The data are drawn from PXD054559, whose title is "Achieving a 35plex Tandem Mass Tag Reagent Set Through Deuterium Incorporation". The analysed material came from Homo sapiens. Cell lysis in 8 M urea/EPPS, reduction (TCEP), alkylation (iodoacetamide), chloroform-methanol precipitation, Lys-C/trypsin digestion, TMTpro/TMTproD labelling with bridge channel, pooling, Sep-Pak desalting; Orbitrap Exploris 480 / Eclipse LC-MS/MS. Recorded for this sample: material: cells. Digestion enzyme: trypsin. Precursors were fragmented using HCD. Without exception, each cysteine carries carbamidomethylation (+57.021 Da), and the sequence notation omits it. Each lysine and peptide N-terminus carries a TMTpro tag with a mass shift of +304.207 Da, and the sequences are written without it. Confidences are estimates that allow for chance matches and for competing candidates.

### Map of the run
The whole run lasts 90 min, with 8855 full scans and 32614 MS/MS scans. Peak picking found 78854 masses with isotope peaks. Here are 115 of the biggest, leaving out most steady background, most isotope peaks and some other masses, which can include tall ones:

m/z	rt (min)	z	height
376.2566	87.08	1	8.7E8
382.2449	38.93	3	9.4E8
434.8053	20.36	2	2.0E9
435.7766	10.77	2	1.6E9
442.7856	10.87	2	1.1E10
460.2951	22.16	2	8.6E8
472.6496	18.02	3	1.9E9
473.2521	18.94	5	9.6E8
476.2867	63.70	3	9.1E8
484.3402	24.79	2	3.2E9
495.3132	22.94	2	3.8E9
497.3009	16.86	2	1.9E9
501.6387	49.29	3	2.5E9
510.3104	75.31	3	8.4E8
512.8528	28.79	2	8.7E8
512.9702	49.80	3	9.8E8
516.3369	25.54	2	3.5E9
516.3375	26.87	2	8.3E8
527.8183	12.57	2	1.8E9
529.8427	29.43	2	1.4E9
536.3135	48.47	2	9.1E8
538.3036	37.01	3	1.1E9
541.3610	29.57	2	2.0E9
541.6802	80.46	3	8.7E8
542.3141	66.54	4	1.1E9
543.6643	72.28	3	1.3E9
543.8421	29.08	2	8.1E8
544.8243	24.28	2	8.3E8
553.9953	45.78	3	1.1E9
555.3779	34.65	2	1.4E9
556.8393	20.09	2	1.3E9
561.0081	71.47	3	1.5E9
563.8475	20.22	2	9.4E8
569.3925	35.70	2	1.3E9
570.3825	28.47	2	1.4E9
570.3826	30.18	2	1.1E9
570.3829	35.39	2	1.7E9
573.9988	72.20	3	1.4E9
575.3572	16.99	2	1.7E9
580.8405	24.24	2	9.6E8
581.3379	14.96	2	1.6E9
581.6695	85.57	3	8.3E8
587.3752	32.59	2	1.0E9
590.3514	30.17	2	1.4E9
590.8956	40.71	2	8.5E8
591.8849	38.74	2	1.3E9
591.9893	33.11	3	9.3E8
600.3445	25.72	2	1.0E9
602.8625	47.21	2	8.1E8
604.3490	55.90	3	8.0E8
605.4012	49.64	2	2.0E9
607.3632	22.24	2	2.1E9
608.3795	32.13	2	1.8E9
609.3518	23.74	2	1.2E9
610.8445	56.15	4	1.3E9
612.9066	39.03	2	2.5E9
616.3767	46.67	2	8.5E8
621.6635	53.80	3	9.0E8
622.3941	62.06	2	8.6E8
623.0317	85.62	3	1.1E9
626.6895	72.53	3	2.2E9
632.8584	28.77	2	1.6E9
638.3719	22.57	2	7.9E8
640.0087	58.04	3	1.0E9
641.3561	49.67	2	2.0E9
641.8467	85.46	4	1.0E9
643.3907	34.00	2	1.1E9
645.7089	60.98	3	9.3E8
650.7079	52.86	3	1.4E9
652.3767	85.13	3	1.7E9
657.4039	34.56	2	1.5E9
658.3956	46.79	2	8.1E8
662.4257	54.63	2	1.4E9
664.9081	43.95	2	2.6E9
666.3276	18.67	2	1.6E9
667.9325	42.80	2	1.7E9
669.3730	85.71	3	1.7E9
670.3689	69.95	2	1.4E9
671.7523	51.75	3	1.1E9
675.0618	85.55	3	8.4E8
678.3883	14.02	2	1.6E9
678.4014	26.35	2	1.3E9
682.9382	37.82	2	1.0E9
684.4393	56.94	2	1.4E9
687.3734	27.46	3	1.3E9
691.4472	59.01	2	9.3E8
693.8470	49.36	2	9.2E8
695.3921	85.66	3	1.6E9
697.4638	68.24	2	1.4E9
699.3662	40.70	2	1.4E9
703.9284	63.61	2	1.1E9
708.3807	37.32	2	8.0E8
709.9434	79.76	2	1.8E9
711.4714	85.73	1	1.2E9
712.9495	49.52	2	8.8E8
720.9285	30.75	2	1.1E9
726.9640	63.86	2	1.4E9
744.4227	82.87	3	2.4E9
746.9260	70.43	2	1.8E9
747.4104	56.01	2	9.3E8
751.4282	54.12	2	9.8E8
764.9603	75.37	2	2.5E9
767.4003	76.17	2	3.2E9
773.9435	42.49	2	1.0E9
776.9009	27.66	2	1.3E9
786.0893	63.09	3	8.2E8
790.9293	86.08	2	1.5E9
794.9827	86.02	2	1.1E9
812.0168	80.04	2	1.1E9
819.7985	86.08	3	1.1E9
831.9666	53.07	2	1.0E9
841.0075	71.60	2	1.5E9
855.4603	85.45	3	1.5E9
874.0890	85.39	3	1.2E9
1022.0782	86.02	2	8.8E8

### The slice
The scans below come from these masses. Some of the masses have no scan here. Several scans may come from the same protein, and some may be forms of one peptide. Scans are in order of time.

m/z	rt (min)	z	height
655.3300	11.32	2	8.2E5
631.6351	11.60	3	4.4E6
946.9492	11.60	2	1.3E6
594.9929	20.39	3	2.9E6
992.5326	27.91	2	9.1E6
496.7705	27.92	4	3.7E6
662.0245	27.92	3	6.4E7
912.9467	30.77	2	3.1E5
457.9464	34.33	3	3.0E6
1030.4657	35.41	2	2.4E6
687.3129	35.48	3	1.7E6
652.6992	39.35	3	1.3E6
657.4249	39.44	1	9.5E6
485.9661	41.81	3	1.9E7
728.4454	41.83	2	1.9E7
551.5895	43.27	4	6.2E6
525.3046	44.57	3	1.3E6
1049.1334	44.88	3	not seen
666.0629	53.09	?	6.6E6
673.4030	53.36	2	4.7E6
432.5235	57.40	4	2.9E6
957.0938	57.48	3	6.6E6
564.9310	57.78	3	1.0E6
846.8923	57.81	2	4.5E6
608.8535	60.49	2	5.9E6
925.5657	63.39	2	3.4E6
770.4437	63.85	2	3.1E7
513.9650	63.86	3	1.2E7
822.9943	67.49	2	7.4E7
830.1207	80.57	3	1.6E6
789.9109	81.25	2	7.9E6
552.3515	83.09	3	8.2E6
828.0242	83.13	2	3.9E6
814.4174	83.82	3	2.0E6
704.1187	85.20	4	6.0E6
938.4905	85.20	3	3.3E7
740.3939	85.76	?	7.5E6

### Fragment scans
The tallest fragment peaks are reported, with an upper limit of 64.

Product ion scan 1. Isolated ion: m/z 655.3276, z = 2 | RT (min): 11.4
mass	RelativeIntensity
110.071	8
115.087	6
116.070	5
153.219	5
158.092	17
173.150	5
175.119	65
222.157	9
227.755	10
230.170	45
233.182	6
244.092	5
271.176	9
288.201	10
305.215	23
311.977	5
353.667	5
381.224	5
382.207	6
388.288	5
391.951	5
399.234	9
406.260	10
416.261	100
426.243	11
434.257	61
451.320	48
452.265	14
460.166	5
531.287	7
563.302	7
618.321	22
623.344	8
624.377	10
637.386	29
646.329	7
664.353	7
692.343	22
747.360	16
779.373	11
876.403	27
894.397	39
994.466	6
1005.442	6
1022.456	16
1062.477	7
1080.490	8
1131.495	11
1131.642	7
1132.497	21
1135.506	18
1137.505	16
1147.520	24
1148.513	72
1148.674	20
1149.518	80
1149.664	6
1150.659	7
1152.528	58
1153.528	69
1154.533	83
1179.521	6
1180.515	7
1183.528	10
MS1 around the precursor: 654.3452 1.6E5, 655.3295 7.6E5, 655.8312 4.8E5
Peak annotations: y1 175.119 | y2 288.201 | y3 416.261 | y4 531.287 | y5 618.321 | y6 747.360 | y7 876.403 | b1 434.257 | b2 563.302 | b3 692.343 | b4 779.373 | b5 894.397 | b6 1022.456 | y1-NH3 158.092 | y2-NH3 271.176 | y3-NH3 399.234 | b6-NH3 1005.442 | a1 406.260 | a3 664.353 | a6 994.466 | prec-H2O++ 646.329 | internal-ESDQ 460.166 | intact tag 305.215
Call: EEESDQIR
Est. probability: 0.90
Protein: Pre-mRNA-splicing factor ATP-dependent RNA helicase PRP16 (DHX38, Q92620)

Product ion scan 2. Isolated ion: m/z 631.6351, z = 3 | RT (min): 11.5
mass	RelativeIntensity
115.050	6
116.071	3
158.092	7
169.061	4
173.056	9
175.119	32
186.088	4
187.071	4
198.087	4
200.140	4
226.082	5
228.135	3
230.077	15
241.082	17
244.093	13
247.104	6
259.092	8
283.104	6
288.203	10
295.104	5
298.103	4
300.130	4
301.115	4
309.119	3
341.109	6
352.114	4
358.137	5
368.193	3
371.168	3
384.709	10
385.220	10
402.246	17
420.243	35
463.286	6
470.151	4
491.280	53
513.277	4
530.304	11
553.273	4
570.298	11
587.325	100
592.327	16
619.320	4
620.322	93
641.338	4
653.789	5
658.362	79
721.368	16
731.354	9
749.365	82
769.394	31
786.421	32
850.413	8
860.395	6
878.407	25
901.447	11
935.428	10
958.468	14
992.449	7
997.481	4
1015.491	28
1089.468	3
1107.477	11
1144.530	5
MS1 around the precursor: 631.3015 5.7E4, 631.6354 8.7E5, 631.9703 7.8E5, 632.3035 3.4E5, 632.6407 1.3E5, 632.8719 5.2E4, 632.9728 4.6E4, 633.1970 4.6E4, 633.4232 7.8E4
Peak annotations: y1 175.119 | y2 288.203 | y3 402.246 | y4 530.304 | y5 587.325 | y6 658.362 | y7 786.421 | y8 901.447 | y9 958.468 | y10 1015.491 | y11 1144.530 | b1 420.243 | b2 491.280 | b3 620.322 | b4 749.365 | b5 878.407 | b6 935.428 | b7 992.449 | b8 1107.477 | y1-NH3 158.092 | y3-NH3 385.220 | y4-NH3 513.277 | y5-NH3 570.298 | y6-NH3 641.338 | y7-NH3 769.394 | y10-H2O 997.481 | b4-H2O 731.354 | b5-H2O 860.395 | b8-H2O 1089.468 | a2 463.286 | a3 592.327 | a4 721.368 | a5 850.413 | internal-GG 115.050 | internal-EG-H2O 169.061 | internal-GD 173.056 | internal-GQ 186.088 | internal-EG 187.071 | internal-NI-CO 200.140 | internal-NI 228.135 | internal-GGD 230.077 | internal-EE-H2O 241.082 | internal-DQ 244.093 | internal-EE 259.092 | internal-GQN 300.130 | internal-GDQ 301.115 | internal-GGDQ 358.137 | internal-AGQN 371.168
Call: DAEEEGGDQAGQNIR
Est. probability: 0.99
Protein: Pre-mRNA-splicing factor ATP-dependent RNA helicase PRP16 (DHX38, Q92620)

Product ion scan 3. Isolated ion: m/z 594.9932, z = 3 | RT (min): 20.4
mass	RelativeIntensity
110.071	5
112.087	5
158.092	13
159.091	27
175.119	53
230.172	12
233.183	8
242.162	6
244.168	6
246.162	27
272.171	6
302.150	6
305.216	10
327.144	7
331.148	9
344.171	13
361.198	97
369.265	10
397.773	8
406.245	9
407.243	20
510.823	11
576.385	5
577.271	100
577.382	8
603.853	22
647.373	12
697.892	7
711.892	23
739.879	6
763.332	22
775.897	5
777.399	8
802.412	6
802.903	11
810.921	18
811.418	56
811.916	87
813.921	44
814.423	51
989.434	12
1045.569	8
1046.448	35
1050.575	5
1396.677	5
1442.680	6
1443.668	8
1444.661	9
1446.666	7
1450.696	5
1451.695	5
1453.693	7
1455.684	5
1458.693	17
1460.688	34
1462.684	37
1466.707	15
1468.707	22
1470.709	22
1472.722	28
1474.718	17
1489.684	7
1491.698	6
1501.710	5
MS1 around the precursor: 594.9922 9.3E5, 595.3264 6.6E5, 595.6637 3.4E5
Peak annotations: y1 175.119 | y2 361.198 | y4 577.271 | y6 763.332 | y8 989.434 | y9 1046.448 | b1++ 369.265 | b2++ 397.773 | b4++ 510.823 | b6++ 603.853 | b7++ 647.373 | b8++ 711.892 | y1-NH3 158.092 | y2-NH3 344.171 | imm(R-NH3) 112.087 | imm(W) 159.091 | intact tag 305.216
Call: KGPEADSEWR
Est. probability: 0.99
Protein: Eukaryotic translation initiation factor 3 subunit A (EIF3A, Q14152)

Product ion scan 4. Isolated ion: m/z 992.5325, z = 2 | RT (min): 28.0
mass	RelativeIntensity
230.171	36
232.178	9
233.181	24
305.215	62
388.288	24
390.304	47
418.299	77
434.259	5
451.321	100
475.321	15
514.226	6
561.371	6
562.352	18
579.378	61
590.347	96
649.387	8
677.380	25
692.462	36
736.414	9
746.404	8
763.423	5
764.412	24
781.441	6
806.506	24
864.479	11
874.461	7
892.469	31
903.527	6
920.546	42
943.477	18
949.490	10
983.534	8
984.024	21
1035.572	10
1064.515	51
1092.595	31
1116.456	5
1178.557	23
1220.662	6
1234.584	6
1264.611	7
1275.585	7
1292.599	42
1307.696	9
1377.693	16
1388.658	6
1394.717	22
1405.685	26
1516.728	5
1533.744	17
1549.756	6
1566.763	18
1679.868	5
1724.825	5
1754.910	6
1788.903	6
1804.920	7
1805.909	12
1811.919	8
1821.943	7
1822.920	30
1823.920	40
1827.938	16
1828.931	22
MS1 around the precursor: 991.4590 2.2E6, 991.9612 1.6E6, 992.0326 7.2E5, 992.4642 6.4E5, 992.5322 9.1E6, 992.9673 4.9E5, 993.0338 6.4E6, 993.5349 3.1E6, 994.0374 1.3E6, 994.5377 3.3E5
Peak annotations: y1 451.321 | y2 579.378 | y3 692.462 | y4 806.506 | y5 920.546 | y6 1035.572 | y7 1092.595 | y8 1220.662 | y9 1307.696 | y10 1394.717 | y12 1566.763 | b1 418.299 | b2 475.321 | b3 590.347 | b4 677.380 | b5 764.412 | b6 892.469 | b7 949.490 | b8 1064.515 | b9 1178.557 | b10 1292.599 | b11 1405.685 | b12 1533.744 | y2-H2O 561.371 | y5-NH3 903.527 | y10-NH3 1377.693 | y12-NH3 1549.756 | b5-H2O 746.404 | b6-H2O 874.461 | b10-NH3 1275.585 | b11-NH3 1388.658 | b12-NH3 1516.728 | a1 390.304 | a3 562.352 | a4 649.387 | a5 736.414 | a6 864.479 | a10 1264.611 | prec-H2O++ 983.534 | prec-NH3++ 984.024 | intact tag 305.215
Call: IGDSSQGDNNLQK
Est. probability: 0.99
Protein: Ubiquitin-protein ligase E3A (UBE3A, Q05086)

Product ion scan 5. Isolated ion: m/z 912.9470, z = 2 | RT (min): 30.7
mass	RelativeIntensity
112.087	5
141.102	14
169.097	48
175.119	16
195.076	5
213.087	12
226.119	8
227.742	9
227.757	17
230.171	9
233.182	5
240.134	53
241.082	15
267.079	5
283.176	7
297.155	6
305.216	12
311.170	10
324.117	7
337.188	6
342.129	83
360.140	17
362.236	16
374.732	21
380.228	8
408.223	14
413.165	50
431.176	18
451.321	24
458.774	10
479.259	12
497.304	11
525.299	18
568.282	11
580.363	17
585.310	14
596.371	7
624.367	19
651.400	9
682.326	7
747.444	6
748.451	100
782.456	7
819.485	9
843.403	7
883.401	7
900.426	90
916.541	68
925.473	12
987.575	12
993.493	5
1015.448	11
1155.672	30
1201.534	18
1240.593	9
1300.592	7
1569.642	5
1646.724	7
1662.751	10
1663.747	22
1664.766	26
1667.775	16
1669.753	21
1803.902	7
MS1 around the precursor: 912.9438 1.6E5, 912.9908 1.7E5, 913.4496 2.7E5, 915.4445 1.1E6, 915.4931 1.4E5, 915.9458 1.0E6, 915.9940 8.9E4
Peak annotations: y1 175.119 | y5 585.310 | y8 843.403 | y9 900.426 | y10 1015.448 | y11 1201.534 | y12 1300.592 | b1 362.236 | b2 525.299 | b3 624.367 | b5 925.473 | b9 1240.593 | y5-NH3 568.282 | y6-NH3 682.326 | y9-NH3 883.401 | a2 497.304 | a3 596.371 | internal-PQA 297.155 | imm(R-NH3) 112.087 | intact tag 305.216
Call: GYVWN[Deamidated]GGSNPQANR
Est. probability: 0.99
Protein: Serine/threonine-protein kinase RIO1 (RIOK1, Q9BRS2)

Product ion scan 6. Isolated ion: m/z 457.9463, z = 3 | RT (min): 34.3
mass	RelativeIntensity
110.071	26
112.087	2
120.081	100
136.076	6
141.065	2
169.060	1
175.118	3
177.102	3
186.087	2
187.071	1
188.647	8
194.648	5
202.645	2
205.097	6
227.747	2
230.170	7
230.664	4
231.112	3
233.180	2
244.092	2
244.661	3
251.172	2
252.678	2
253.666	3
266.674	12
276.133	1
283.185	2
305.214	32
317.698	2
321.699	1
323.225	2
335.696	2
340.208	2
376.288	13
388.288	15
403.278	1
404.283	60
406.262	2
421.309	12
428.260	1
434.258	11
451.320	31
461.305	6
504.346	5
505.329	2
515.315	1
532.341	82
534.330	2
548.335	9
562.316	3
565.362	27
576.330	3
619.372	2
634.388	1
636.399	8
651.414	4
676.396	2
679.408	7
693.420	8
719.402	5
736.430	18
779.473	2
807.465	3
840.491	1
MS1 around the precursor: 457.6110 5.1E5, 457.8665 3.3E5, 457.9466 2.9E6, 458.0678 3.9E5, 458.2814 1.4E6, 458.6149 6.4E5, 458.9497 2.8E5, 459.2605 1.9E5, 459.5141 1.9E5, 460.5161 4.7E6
Peak annotations: y1 451.320 | y2 565.362 | y2++ 283.185 | y3 636.399 | y4 693.420 | y5 840.491 | b1 404.283 | b2 532.341 | b3 679.408 | b4 736.430 | b5 807.465 | y2-NH3 548.335 | y3-NH3 619.372 | y4-NH3 676.396 | b2-NH3 515.315 | b4-NH3 719.402 | a1 376.288 | a2 504.346 | a3 651.414 | a5 779.473 | internal-FG-CO 177.102 | internal-AN 186.087 | internal-FG 205.097 | internal-QF 276.133 | imm(F) 120.081 | intact tag 305.214
Call: VQFGANK
Est. probability: 0.99
Protein: Ubiquitin-conjugating enzyme E2 Q1 (UBE2Q1, Q7Z7E8) (or a close relative)

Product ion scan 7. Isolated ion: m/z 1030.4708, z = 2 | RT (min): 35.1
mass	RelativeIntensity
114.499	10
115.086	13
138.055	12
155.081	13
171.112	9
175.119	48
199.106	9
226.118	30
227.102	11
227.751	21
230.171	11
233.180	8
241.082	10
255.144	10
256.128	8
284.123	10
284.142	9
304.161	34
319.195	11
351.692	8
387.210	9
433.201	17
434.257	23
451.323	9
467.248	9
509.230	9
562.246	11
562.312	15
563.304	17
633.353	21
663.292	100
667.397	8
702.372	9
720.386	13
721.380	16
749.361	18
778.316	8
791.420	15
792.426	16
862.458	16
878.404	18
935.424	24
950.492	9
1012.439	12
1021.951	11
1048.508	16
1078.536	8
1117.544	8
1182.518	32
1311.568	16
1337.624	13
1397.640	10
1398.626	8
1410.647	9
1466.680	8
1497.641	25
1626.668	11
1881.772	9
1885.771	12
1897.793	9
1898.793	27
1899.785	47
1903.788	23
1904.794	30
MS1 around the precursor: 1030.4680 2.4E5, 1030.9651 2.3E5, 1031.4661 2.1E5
Peak annotations: y1 175.119 | y2 304.161 | y3 433.201 | y4 562.246 | y5 663.292 | y6 778.316 | y10 1182.518 | y11 1311.568 | y13 1497.641 | y14 1626.668 | b1 434.257 | b2 563.304 | b4 749.361 | b5 878.404 | b6 935.424 | b7 1048.508 | b10 1397.640 | b8-H2O 1117.544 | prec-NH3++ 1021.951 | internal-GI 171.112
Call: EEGEEGISFDTEEER
Est. probability: 0.99
Protein: Pre-mRNA-splicing factor ATP-dependent RNA helicase PRP16 (DHX38, Q92620)

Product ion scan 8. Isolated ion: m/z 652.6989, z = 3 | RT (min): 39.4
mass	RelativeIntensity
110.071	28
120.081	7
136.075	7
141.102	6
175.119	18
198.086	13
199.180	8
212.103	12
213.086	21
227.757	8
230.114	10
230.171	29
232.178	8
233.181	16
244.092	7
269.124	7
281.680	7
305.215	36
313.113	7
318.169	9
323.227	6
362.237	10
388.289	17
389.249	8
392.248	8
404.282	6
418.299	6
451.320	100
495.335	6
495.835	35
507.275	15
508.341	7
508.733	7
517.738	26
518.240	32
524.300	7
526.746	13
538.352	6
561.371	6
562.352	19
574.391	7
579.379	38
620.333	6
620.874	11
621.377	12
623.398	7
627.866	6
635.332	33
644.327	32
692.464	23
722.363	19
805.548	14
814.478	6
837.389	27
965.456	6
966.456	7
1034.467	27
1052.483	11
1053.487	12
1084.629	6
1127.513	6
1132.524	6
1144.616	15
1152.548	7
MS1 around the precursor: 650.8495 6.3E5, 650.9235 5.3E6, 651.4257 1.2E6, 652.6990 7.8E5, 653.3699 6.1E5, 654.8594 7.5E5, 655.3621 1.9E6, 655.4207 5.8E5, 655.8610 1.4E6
Peak annotations: y1 451.320 | y2 579.379 | y3 692.464 | y4 805.548 | b1 392.248 | b2 507.275 | b3 635.332 | b4 722.363 | b5 837.389 | b6 965.456 | b7 1052.483 | y2-H2O 561.371 | y2-NH3 562.352 | y2-NH3++ 281.680 | b7-H2O 1034.467 | intact tag 305.215 | b6 isotope 966.456 | b7 isotope 1053.487
Call: SDQSDQSVLIQK
Est. probability: 0.99
Protein: Importin-7 (IPO7, O95373)

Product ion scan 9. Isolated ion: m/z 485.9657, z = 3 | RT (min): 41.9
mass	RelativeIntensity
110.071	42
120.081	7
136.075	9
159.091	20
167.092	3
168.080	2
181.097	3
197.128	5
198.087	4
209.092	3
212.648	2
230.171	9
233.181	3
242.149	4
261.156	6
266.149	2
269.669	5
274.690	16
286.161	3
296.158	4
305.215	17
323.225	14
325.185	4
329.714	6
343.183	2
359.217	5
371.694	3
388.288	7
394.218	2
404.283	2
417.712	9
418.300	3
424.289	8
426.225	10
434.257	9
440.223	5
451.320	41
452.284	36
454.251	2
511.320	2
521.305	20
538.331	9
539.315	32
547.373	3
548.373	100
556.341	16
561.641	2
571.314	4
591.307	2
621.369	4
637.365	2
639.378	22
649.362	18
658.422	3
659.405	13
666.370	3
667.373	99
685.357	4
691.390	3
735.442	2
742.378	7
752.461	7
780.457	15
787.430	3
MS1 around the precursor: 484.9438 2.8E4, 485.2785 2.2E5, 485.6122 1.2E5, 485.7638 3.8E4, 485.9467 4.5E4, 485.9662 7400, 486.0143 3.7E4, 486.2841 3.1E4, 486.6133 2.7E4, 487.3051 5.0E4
Peak annotations: y1 451.320 | y2 548.373 | y2++ 274.690 | b1 452.284 | b2 539.315 | b3 667.373 | b4 780.457 | y3-H2O 658.422 | y3-NH3 659.405 | b2-H2O 521.305 | b3-H2O 649.362 | a1 424.289 | a2 511.320 | a3 639.378 | a4 752.461 | internal-QI 242.149 | imm(F) 120.081 | intact tag 305.215
Call: FSQIQPK
Est. probability: 0.99
Protein: Acetoacetyl-CoA synthetase (AACS, Q86V21)

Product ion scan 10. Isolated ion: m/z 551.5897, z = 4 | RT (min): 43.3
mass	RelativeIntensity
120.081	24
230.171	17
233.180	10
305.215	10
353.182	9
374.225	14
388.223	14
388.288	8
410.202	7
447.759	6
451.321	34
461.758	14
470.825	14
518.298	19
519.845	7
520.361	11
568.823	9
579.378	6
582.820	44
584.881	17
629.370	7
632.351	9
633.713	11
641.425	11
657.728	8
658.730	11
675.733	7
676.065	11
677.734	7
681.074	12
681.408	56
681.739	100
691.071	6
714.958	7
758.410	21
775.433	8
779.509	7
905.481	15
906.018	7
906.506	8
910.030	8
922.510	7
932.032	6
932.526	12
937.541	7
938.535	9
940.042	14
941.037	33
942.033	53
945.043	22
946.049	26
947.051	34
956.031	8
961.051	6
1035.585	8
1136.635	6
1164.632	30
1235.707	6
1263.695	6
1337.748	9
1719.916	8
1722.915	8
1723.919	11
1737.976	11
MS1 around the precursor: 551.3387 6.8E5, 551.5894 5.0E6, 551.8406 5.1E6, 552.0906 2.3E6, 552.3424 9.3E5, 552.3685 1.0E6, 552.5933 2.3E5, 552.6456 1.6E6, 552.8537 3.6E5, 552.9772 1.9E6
Peak annotations: y1 451.321 | y3++ 470.825 | y4++ 520.361 | y5++ 584.881 | y6++ 641.425 | y7++ 714.958 | b4 775.433 | b4++ 388.223 | b5 922.510 | b5++ 461.758 | b6 1035.585 | b6++ 518.298 | b7 1164.632 | b7++ 582.820 | b8 1263.695 | b8++ 632.351 | b3-NH3 629.370 | b4-NH3 758.410 | b5-NH3 905.481 | a7 1136.635 | a8 1235.707 | imm(F) 120.081 | intact tag 305.215
Call: RANEFLEVGKK
Est. probability: 0.99
Protein: Eukaryotic translation initiation factor 3 subunit A (EIF3A, Q14152)

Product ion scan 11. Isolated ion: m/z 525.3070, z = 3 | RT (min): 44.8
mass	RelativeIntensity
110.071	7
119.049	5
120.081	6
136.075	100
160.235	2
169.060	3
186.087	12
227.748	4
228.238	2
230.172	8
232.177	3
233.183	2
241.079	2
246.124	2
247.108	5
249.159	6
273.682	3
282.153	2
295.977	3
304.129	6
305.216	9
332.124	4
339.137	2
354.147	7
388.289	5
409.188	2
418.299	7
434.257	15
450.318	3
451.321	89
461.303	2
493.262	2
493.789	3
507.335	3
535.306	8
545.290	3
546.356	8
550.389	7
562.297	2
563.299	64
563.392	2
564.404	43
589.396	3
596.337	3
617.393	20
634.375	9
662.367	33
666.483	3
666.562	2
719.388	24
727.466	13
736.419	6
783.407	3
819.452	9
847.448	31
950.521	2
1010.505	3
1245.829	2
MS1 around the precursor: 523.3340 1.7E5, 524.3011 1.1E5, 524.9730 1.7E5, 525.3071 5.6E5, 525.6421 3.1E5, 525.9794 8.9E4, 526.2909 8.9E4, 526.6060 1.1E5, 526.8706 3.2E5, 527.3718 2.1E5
Peak annotations: y1 451.321 | y2 564.404 | y3 727.466 | b1 434.257 | b2 563.299 | b3 662.367 | b4 719.388 | b5 847.448 | b6 1010.505 | b2-H2O 545.290 | a2 535.306 | a3 634.375 | a5 819.452 | internal-GQ 186.087 | imm(Y) 136.075 | intact tag 305.216
Call: EEVGQYLK
Est. probability: 0.99
Protein: Putative peptidyl-tRNA hydrolase PTRHD1 (PTRHD1, Q6GMV3)

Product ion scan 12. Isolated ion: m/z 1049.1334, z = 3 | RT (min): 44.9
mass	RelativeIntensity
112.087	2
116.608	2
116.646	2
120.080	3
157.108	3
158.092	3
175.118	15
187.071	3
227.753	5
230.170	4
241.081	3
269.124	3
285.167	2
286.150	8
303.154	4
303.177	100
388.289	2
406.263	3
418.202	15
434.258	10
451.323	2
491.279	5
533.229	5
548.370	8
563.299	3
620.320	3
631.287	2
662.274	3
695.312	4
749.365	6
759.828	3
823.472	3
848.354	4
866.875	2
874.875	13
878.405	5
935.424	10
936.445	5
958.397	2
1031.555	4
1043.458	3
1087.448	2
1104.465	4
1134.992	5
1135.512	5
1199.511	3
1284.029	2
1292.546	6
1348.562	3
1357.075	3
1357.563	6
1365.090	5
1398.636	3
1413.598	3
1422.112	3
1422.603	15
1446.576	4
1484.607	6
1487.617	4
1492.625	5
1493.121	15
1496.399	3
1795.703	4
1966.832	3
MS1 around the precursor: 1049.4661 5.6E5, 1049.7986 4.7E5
Against scan 7, this peptide measures about 1085.45 Da heavier. Shared peaks include that scan's b1, b2, b4, b5, b6 and y1.
Peak annotations: y1 175.118 | y2 303.177 | y3 418.202 | y4 533.229 | y5 662.274 | y6 848.354 | y8 1104.465 | y10++ 695.312 | y11++ 759.828 | y13++ 874.875 | b1 434.258 | b2 563.299 | b3 620.320 | b4 749.365 | b5 878.405 | b6 935.424 | b21++ 1422.112 | y1-H2O 157.108 | y1-NH3 158.092 | y2-H2O 285.167 | y2-NH3 286.150 | y7-H2O 958.397 | y8-NH3 1087.448 | b21-NH3++ 1413.598 | a1 406.263 | prec-NH3+++ 1043.458 | internal-EG 187.071 | imm(R-NH3) 112.087 | imm(F) 120.080
Call: EEGEEGISFDTEEERQQWEDDQR
Est. probability: 0.99
Protein: Pre-mRNA-splicing factor ATP-dependent RNA helicase PRP16 (DHX38, Q92620)

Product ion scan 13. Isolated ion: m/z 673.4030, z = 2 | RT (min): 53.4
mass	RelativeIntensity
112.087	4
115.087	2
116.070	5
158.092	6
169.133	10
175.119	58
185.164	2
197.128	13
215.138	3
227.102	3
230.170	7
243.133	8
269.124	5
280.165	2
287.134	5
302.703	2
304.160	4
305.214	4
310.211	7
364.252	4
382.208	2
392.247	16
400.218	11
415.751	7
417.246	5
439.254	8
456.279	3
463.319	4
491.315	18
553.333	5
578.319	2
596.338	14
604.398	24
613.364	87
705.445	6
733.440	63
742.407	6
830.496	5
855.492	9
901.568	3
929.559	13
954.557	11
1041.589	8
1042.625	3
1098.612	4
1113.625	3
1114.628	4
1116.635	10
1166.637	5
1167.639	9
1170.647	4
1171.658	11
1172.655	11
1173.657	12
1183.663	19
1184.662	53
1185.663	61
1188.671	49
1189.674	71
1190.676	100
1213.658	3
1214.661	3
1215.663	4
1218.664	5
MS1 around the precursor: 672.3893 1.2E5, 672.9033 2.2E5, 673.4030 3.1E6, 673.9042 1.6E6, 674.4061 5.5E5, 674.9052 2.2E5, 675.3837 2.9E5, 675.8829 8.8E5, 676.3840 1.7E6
Peak annotations: y1 175.119 | y2 304.160 | y3 417.246 | y5 613.364 | y6 742.407 | y7 855.492 | y8 954.557 | b1 392.247 | b2 491.315 | b3 604.398 | b4 733.440 | b5 830.496 | b6 929.559 | y1-NH3 158.092 | y2-NH3 287.134 | y3-NH3 400.218 | y5-NH3 596.338 | a1 364.252 | a2 463.319 | a4 705.445 | a6 901.568 | internal-PVL 310.211 | internal-VLEP 439.254 | imm(R-NH3) 112.087 | intact tag 305.214
Call: SVLEPVLER
Est. probability: 0.99
Protein: Elongin-A (ELOA, Q14241)

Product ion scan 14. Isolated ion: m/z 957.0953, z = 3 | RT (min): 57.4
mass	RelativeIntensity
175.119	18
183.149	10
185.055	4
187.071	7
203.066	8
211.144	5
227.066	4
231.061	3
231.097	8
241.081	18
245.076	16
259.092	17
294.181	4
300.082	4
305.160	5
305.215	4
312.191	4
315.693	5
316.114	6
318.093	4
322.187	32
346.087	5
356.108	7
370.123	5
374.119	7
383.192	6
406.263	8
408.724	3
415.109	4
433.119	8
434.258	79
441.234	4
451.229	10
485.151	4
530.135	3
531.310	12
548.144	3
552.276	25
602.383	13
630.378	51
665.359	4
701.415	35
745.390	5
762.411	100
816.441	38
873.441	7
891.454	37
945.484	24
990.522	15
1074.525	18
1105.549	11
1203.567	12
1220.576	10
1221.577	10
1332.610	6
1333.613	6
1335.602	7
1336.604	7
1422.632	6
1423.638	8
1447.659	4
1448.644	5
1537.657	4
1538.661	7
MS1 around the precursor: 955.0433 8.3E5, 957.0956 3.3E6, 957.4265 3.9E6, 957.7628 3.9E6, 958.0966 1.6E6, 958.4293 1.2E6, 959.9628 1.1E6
Peak annotations: y1 175.119 | y2 322.187 | y3 451.229 | y4 552.276 | y5 665.359 | y6 762.411 | y7 891.454 | y8 990.522 | y9 1105.549 | y10 1220.576 | y11 1335.602 | y12 1422.632 | y13 1537.657 | b1 434.258 | b2 531.310 | b3 630.378 | b4 701.415 | b5 816.441 | b6 945.484 | b7 1074.525 | b8 1203.567 | b9 1332.610 | y2-NH3 305.160 | y6-NH3 745.390 | y7-H2O 873.441 | a1 406.263 | a3 602.383 | internal-PI-CO 183.149 | internal-DS-H2O 185.055 | internal-AD 187.071 | internal-DS 203.066 | internal-PI 211.144 | internal-DE-H2O 227.066 | internal-DD 231.061 | internal-TE 231.097 | internal-EE-H2O 241.081 | internal-DE 245.076 | internal-EE 259.092 | internal-PIT-H2O 294.181 | internal-DSD-H2O 300.082 | internal-PIT 312.191 | internal-ADE 316.114 | internal-DSD 318.093 | internal-DDD 346.087 | internal-DEE-H2O 356.108 | internal-DEE 374.119 | internal-PVAD 383.192 | internal-DSDD 433.119 | internal-EPIT 441.234 | intact tag 305.215 | y10 isotope 1221.577 | b9 isotope 1333.613 | y11 isotope 1336.604 | y12 isotope 1423.638 | y13 isotope 1538.661
Call: EPVADEEEEDSDDDVEPITEFR
Est. probability: 0.99
Protein: Methylosome subunit pICln (CLNS1A, P54105)

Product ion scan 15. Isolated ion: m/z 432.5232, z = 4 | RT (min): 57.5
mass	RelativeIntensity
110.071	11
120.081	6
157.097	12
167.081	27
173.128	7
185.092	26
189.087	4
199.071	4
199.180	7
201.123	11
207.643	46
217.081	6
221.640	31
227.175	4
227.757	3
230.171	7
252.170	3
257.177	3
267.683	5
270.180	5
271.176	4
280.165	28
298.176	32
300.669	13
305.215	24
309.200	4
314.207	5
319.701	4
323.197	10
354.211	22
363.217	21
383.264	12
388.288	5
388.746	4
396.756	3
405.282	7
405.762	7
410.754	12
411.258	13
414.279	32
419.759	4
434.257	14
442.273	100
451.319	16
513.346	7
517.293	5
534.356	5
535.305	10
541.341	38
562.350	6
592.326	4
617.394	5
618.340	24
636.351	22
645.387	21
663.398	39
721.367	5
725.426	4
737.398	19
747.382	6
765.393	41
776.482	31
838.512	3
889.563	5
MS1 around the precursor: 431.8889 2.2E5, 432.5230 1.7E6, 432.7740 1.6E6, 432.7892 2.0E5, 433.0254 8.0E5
Peak annotations: y1 451.319 | y2 534.356 | y2++ 267.683 | y3 663.398 | y4 776.482 | y4++ 388.746 | y5 889.563 | b1 442.273 | b1++ 221.640 | b2 541.341 | b2++ 271.176 | b3++ 319.701 | b4 725.426 | b4++ 363.217 | b5 838.512 | b5++ 419.759 | y3-H2O 645.387 | y3-H2O++ 323.197 | b4-H2O++ 354.211 | b5-H2O++ 410.754 | a1 414.279 | a2 513.346 | internal-PS-CO 157.097 | internal-PS-H2O 167.081 | internal-SL-CO 173.128 | internal-PS 185.092 | internal-LI-CO 199.180 | internal-SL 201.123 | internal-LI 227.175 | internal-PSL-H2O 280.165 | internal-PSL 298.176 | internal-SLI 314.207 | internal-PSLI 411.258 | imm(H) 110.071 | intact tag 305.215
Call: HVPSLILET[Dehydrated]K
Est. probability: 0.90
Protein: Acetoacetyl-CoA synthetase (AACS, Q86V21)

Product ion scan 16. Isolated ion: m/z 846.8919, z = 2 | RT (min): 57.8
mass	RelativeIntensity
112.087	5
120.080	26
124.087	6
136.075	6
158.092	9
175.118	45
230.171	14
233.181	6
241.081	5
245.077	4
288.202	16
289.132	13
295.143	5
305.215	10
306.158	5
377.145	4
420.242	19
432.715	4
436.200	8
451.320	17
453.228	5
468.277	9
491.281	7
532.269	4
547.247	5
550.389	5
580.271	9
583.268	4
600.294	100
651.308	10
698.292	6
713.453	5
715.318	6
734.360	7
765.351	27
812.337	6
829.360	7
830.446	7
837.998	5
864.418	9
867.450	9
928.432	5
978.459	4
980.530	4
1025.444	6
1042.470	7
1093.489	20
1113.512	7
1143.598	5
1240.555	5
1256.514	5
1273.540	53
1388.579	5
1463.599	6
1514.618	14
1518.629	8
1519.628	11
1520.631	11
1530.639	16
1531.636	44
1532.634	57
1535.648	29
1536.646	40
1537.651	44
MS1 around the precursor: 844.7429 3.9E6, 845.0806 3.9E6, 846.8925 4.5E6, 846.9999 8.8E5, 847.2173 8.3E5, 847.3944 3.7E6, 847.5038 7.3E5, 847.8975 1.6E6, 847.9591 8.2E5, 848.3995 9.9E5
Peak annotations: y1 175.118 | y2 306.158 | y3 453.228 | y4 600.294 | y5 715.318 | y6 829.360 | y7 928.432 | y8 1042.470 | y9 1113.512 | y10 1273.540 | b1 420.242 | b2 580.271 | b3 651.308 | b4 765.351 | b5 864.418 | b6 978.459 | b7 1093.489 | b8 1240.555 | y1-NH3 158.092 | y2-NH3 289.132 | y3-NH3 436.200 | y4-NH3 583.268 | y5-NH3 698.292 | y6-NH3 812.337 | y8-NH3 1025.444 | y10-NH3 1256.514 | internal-FF 295.143 | internal-NDF 377.145 | imm(R-NH3) 112.087 | imm(F) 120.080 | intact tag 305.215
Call: DCANVNDFFMR
Est. probability: 0.99
Protein: Serine/threonine-protein kinase RIO1 (RIOK1, Q9BRS2)

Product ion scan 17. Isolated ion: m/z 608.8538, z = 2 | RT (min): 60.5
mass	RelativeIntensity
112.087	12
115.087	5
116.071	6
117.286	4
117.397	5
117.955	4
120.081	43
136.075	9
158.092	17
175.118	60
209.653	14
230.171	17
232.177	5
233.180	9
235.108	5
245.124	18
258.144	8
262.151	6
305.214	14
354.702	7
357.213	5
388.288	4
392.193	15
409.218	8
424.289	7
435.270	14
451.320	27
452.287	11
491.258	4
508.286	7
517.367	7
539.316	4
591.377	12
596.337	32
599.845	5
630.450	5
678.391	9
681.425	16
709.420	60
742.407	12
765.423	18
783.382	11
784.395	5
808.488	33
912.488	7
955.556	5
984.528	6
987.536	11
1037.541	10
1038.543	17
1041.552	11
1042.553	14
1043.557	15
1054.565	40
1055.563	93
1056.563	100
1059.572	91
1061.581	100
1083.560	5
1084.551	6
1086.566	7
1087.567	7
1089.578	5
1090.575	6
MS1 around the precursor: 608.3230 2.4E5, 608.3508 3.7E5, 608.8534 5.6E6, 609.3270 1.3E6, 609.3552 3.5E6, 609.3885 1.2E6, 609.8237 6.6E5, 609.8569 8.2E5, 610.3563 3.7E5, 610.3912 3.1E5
Peak annotations: y1 175.118 | y2 262.151 | y3 409.218 | y4 508.286 | y6 678.391 | y7 765.423 | b1 452.287 | b2 539.316 | b3 596.337 | b4 709.420 | b5 808.488 | b6 955.556 | y1-NH3 158.092 | y2-NH3 245.124 | y3-NH3 392.193 | y4-NH3 491.258 | a1 424.289 | a4 681.425 | prec-H2O++ 599.845 | internal-SGI 258.144 | internal-SGIV 357.213 | imm(R-NH3) 112.087 | imm(F) 120.081 | intact tag 305.214
Call: FSGIVFSR
Est. probability: 0.99
Protein: Acetoacetyl-CoA synthetase (AACS, Q86V21)

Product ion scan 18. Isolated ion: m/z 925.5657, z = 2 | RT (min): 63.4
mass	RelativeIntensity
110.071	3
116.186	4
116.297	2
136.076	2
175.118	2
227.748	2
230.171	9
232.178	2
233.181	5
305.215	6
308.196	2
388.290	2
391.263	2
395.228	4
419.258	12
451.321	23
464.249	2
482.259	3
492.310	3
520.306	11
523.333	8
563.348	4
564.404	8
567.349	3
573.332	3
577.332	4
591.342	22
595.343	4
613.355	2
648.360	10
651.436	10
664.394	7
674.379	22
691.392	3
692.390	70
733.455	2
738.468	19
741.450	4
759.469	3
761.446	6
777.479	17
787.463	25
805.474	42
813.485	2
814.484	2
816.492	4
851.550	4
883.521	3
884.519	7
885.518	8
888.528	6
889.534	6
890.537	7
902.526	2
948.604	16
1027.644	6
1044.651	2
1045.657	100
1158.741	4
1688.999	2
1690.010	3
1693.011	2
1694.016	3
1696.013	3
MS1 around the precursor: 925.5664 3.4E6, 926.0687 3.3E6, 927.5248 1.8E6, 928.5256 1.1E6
Peak annotations: y1 451.321 | y2 564.404 | y3 651.436 | y4 738.468 | y5 851.550 | y6 948.604 | y7 1045.657 | y7++ 523.333 | y8 1158.741 | b1 419.258 | b2 520.306 | b3 591.342 | b4 692.390 | b5 805.474 | b6 902.526 | y7-H2O 1027.644 | b3-H2O 573.332 | b4-H2O 674.379 | b5-H2O 787.463 | b6-H2O 884.519 | a1 391.263 | a2 492.310 | a3 563.348 | a4 664.394 | a5 777.479 | internal-IPP 308.196 | internal-PPIS 395.228 | internal-PPISS 482.259 | internal-PPISSL 595.343 | intact tag 305.215
Call: NTATIPPISSLK
Est. probability: 0.99
Protein: Protein MMS22-like (MMS22L, Q6ZRQ5)

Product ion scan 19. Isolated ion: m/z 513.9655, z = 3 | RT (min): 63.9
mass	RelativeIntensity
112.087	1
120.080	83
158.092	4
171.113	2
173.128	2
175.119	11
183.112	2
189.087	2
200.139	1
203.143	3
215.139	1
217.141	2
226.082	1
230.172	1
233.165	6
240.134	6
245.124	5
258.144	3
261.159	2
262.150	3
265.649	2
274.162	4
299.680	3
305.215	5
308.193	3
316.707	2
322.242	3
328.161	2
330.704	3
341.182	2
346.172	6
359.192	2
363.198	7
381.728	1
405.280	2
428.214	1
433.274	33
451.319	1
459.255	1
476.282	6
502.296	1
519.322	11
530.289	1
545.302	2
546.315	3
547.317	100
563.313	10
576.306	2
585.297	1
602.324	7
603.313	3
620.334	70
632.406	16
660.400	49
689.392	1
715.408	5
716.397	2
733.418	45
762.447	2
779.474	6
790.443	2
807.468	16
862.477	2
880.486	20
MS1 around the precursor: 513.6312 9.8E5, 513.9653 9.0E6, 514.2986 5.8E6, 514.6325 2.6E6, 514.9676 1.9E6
Peak annotations: y1 175.119 | y2 262.150 | y3 363.198 | y4 476.282 | y5 563.313 | y6 620.334 | y7 733.418 | y8 880.486 | b1 433.274 | b2 547.317 | b3 660.400 | b4 807.468 | y1-NH3 158.092 | y2-NH3 245.124 | y3-NH3 346.172 | y4-NH3 459.255 | y5-H2O 545.302 | y6-H2O 602.324 | y6-NH3 603.313 | y7-H2O 715.408 | y7-NH3 716.397 | y8-H2O 862.477 | b2-NH3 530.289 | b4-NH3 790.443 | a1 405.280 | a2 519.322 | a3 632.406 | a4 779.474 | internal-LG 171.113 | internal-TS 189.087 | internal-LT 215.139 | internal-LF-CO 233.165 | internal-LGS-H2O 240.134 | internal-LGS 258.144 | internal-LF 261.159 | internal-GSLT 359.192 | imm(R-NH3) 112.087 | imm(F) 120.080 | intact tag 305.215
Call: QNLFLGSLTSR
Est. probability: 0.99
Protein: Mitochondrial import inner membrane translocase subunit TIM50 (TIMM50, Q3ZCQ8)

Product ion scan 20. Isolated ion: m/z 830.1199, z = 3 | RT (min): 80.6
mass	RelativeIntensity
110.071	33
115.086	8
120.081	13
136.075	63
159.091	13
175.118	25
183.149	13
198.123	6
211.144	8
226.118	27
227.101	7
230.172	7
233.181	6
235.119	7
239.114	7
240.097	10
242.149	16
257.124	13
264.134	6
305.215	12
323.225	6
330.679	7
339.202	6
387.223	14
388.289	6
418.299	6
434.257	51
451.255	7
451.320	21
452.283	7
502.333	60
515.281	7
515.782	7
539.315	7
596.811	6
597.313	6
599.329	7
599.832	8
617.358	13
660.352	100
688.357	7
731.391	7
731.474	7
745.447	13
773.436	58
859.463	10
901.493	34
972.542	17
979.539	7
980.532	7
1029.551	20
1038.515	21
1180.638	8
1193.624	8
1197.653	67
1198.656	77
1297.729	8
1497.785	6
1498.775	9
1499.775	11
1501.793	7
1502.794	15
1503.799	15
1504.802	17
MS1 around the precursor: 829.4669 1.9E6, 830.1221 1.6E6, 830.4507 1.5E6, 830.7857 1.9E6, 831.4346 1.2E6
Peak annotations: y1 175.118 | y4 502.333 | y5 617.358 | y6 731.391 | y7 859.463 | y8 972.542 | y10 1197.653 | y10++ 599.329 | b1 434.257 | b3 660.352 | b4 773.436 | b5 901.493 | b6 1029.551 | y10-NH3 1180.638 | b10-H2O 1498.775 | b10-NH3 1499.775 | internal-PQ-CO 198.123 | internal-PQ 226.118 | internal-PE 227.101 | internal-LQ 242.149 | internal-QQ 257.124 | internal-PQL 339.202 | imm(Y) 136.075 | intact tag 305.215 | y10++ isotope 599.832 | y10 isotope 1198.656
Call: EPELQQYVPQLQNN[Deamidated]TILR
Est. probability: 0.99
Protein: Eukaryotic translation initiation factor 3 subunit A (EIF3A, Q14152)

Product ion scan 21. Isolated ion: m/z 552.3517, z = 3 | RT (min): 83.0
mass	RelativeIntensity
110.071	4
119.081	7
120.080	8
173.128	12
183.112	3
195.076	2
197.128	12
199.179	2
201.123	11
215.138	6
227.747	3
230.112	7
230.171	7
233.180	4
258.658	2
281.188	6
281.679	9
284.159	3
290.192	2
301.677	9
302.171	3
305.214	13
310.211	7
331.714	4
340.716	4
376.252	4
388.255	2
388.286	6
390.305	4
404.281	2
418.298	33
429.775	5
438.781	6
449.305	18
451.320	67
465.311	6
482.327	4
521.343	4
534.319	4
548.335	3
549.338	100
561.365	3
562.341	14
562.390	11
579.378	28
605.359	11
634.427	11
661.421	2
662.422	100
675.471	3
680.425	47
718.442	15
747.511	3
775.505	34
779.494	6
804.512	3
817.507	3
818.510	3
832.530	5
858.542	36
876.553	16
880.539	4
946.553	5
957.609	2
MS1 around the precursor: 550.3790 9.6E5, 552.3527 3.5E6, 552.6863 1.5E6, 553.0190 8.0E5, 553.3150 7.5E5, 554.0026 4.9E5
Peak annotations: y1 451.320 | y2 579.378 | y2++ 290.192 | y3 680.425 | y3++ 340.716 | y4 779.494 | y5 880.539 | b1 418.298 | b2 549.338 | b3 662.422 | b4 775.505 | b5 876.553 | y2-H2O 561.365 | y2-NH3++ 281.679 | y3-H2O++ 331.714 | b5-H2O 858.542 | b6-H2O 957.609 | a1 390.305 | a2 521.343 | a3 634.427 | a4 747.511 | internal-TV-CO 173.128 | internal-TV-H2O 183.112 | internal-LT-H2O 197.128 | internal-TV 201.123 | internal-LT 215.138 | internal-TQ 230.112 | internal-TVT-H2O 284.159 | internal-TVT 302.171 | intact tag 305.214
Call: LMILTVTQK
Est. probability: 0.99
Protein: Cobalamin trafficking protein CblD (MMADHC, Q9H3L0)

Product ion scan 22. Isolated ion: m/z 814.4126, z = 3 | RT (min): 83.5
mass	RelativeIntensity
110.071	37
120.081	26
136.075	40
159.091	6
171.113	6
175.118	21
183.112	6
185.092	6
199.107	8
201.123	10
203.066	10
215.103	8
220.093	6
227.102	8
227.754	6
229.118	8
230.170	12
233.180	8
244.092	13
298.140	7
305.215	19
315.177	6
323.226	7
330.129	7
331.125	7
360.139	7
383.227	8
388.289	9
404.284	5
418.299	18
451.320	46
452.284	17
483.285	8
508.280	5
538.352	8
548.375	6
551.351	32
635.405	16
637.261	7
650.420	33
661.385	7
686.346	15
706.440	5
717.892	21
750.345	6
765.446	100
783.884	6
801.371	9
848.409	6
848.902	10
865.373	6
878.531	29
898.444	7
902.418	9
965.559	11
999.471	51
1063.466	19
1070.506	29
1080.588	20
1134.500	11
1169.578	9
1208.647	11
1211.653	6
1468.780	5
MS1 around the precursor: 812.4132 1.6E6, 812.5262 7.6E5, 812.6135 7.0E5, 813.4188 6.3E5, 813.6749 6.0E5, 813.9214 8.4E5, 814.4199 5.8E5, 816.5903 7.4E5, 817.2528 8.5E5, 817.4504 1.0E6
Peak annotations: y1 175.118 | y5 637.261 | y6 750.345 | y7 865.373 | y9 1063.466 | y10 1134.500 | b1 452.284 | b2 551.351 | b3 650.420 | b4 765.446 | b5 878.531 | b6 965.559 | b7 1080.588 | b8 1208.647 | y3-CH4SO 315.177 | y6-CH4SO 686.346 | y7-CH4SO 801.371 | y8-CH4SO 902.418 | y9-CH4SO 999.471 | y10-CH4SO 1070.506 | y11-CH4SO 1169.578 | internal-SDQ 331.125 | imm(F) 120.081 | intact tag 305.215
Call: FVVDLSDQVAPTDIEEGM[Oxidation]R
Est. probability: 0.99
Protein: 26S proteasome regulatory subunit 7 (PSMC2, P35998)

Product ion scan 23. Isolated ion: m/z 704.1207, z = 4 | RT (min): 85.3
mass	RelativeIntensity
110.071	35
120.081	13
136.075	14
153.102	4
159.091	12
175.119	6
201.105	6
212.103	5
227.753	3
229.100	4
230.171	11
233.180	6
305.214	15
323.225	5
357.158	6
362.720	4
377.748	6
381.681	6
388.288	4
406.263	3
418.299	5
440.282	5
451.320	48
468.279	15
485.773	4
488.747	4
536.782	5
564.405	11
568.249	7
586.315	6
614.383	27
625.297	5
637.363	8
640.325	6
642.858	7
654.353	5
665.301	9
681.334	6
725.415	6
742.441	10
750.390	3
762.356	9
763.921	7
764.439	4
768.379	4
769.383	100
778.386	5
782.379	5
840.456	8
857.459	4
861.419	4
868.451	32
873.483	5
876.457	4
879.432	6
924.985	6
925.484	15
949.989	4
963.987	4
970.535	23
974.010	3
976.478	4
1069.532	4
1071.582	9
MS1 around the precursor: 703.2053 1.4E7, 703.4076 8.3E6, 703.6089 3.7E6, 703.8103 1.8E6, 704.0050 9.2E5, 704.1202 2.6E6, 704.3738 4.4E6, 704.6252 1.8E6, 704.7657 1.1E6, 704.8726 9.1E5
Peak annotations: y1 451.320 | y2 614.383 | y3 742.441 | y4 873.483 | y5 970.535 | y5++ 485.773 | y6 1071.582 | y12++ 876.457 | y13++ 924.985 | b1 468.279 | b2 654.353 | b3 769.383 | b4 868.451 | y3-NH3 725.415 | a1 440.282 | a4 840.456 | internal-PM-CO 201.105 | internal-PM 229.100 | internal-PMQ 357.158 | internal-PGFEH 568.249 | internal-PPPGFE 625.297 | internal-PPGFEH 665.301 | internal-PGFEHI 681.334 | imm(H) 110.071 | imm(F) 120.081 | imm(Y) 136.075 | imm(W) 159.091 | intact tag 305.214
Call: YWDVPPPGFEHITPMQYK
Est. probability: 0.99
Protein: Splicing factor U2AF 65 kDa subunit (U2AF2, P26368)

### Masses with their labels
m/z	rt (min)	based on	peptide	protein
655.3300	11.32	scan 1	EEESDQIR	DHX38
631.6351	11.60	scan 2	DAEEEGGDQAGQNIR	DHX38
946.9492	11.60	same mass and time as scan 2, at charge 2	DAEEEGGDQAGQNIR	DHX38
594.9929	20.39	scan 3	KGPEADSEWR	EIF3A
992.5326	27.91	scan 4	IGDSSQGDNNLQK	UBE3A
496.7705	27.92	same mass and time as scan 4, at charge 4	IGDSSQGDNNLQK	UBE3A
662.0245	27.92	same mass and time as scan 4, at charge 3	IGDSSQGDNNLQK	UBE3A
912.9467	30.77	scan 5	GYVWN[Deamidated]GGSNPQANR	RIOK1
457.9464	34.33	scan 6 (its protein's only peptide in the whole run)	VQFGANK	UBE2Q1 (or a close relative) (rests on one peptide)
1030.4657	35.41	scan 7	EEGEEGISFDTEEER	DHX38
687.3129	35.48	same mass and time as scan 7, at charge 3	EEGEEGISFDTEEER	DHX38
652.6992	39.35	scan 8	SDQSDQSVLIQK	IPO7
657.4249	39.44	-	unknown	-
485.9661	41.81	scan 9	FSQIQPK	AACS
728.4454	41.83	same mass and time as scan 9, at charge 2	FSQIQPK	AACS
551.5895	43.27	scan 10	RANEFLEVGKK	EIF3A
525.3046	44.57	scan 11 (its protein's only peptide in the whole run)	EEVGQYLK	PTRHD1 (rests on one peptide)
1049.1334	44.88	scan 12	EEGEEGISFDTEEERQQWEDDQR	DHX38
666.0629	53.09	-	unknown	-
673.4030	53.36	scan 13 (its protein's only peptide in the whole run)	SVLEPVLER	ELOA (rests on one peptide)
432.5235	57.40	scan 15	HVPSLILET[Dehydrated]K	AACS
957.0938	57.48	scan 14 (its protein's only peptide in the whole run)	EPVADEEEEDSDDDVEPITEFR	CLNS1A (rests on one peptide)
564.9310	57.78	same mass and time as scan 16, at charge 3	DCANVNDFFMR	RIOK1
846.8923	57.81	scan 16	DCANVNDFFMR	RIOK1
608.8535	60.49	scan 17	FSGIVFSR	AACS
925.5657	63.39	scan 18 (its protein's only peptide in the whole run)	NTATIPPISSLK	MMS22L (rests on one peptide)
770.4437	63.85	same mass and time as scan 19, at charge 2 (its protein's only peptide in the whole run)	QNLFLGSLTSR	TIMM50 (rests on one peptide)
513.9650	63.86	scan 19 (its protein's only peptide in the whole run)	QNLFLGSLTSR	TIMM50 (rests on one peptide)
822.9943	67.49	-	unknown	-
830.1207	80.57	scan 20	EPELQQYVPQLQNN[Deamidated]TILR	EIF3A
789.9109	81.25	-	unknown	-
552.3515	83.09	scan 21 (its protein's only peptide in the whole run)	LMILTVTQK	MMADHC (rests on one peptide)
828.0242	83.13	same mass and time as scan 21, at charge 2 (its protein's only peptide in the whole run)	LMILTVTQK	MMADHC (rests on one peptide)
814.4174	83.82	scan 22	FVVDLSDQVAPTDIEEGM[Oxidation]R	PSMC2
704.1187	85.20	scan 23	YWDVPPPGFEHITPMQYK	U2AF2
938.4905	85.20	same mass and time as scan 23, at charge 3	YWDVPPPGFEHITPMQYK	U2AF2
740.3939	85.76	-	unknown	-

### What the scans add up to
- Scans 1, 2, 7 and 12: 4 peptides of Pre-mRNA-splicing factor ATP-dependent RNA helicase PRP16 (DHX38, Q92620). These scans cover residues 91-105, 298-320 and 991-998 of its 1227 residues.
- Scans 3, 10 and 20: 3 peptides of Eukaryotic translation initiation factor 3 subunit A (EIF3A, Q14152). These scans cover residues 14-24, 421-438 and 901-910 of its 1382 residues.
- Scans 5 and 16: 2 peptides of Serine/threonine-protein kinase RIO1 (RIOK1, Q9BRS2). These scans cover residues 82-95 and 360-370 of its 568 residues.
- Scans 9, 15 and 17: 3 peptides of Acetoacetyl-CoA synthetase (AACS, Q86V21). These scans cover residues 68-75, 196-202 and 615-624 of its 672 residues.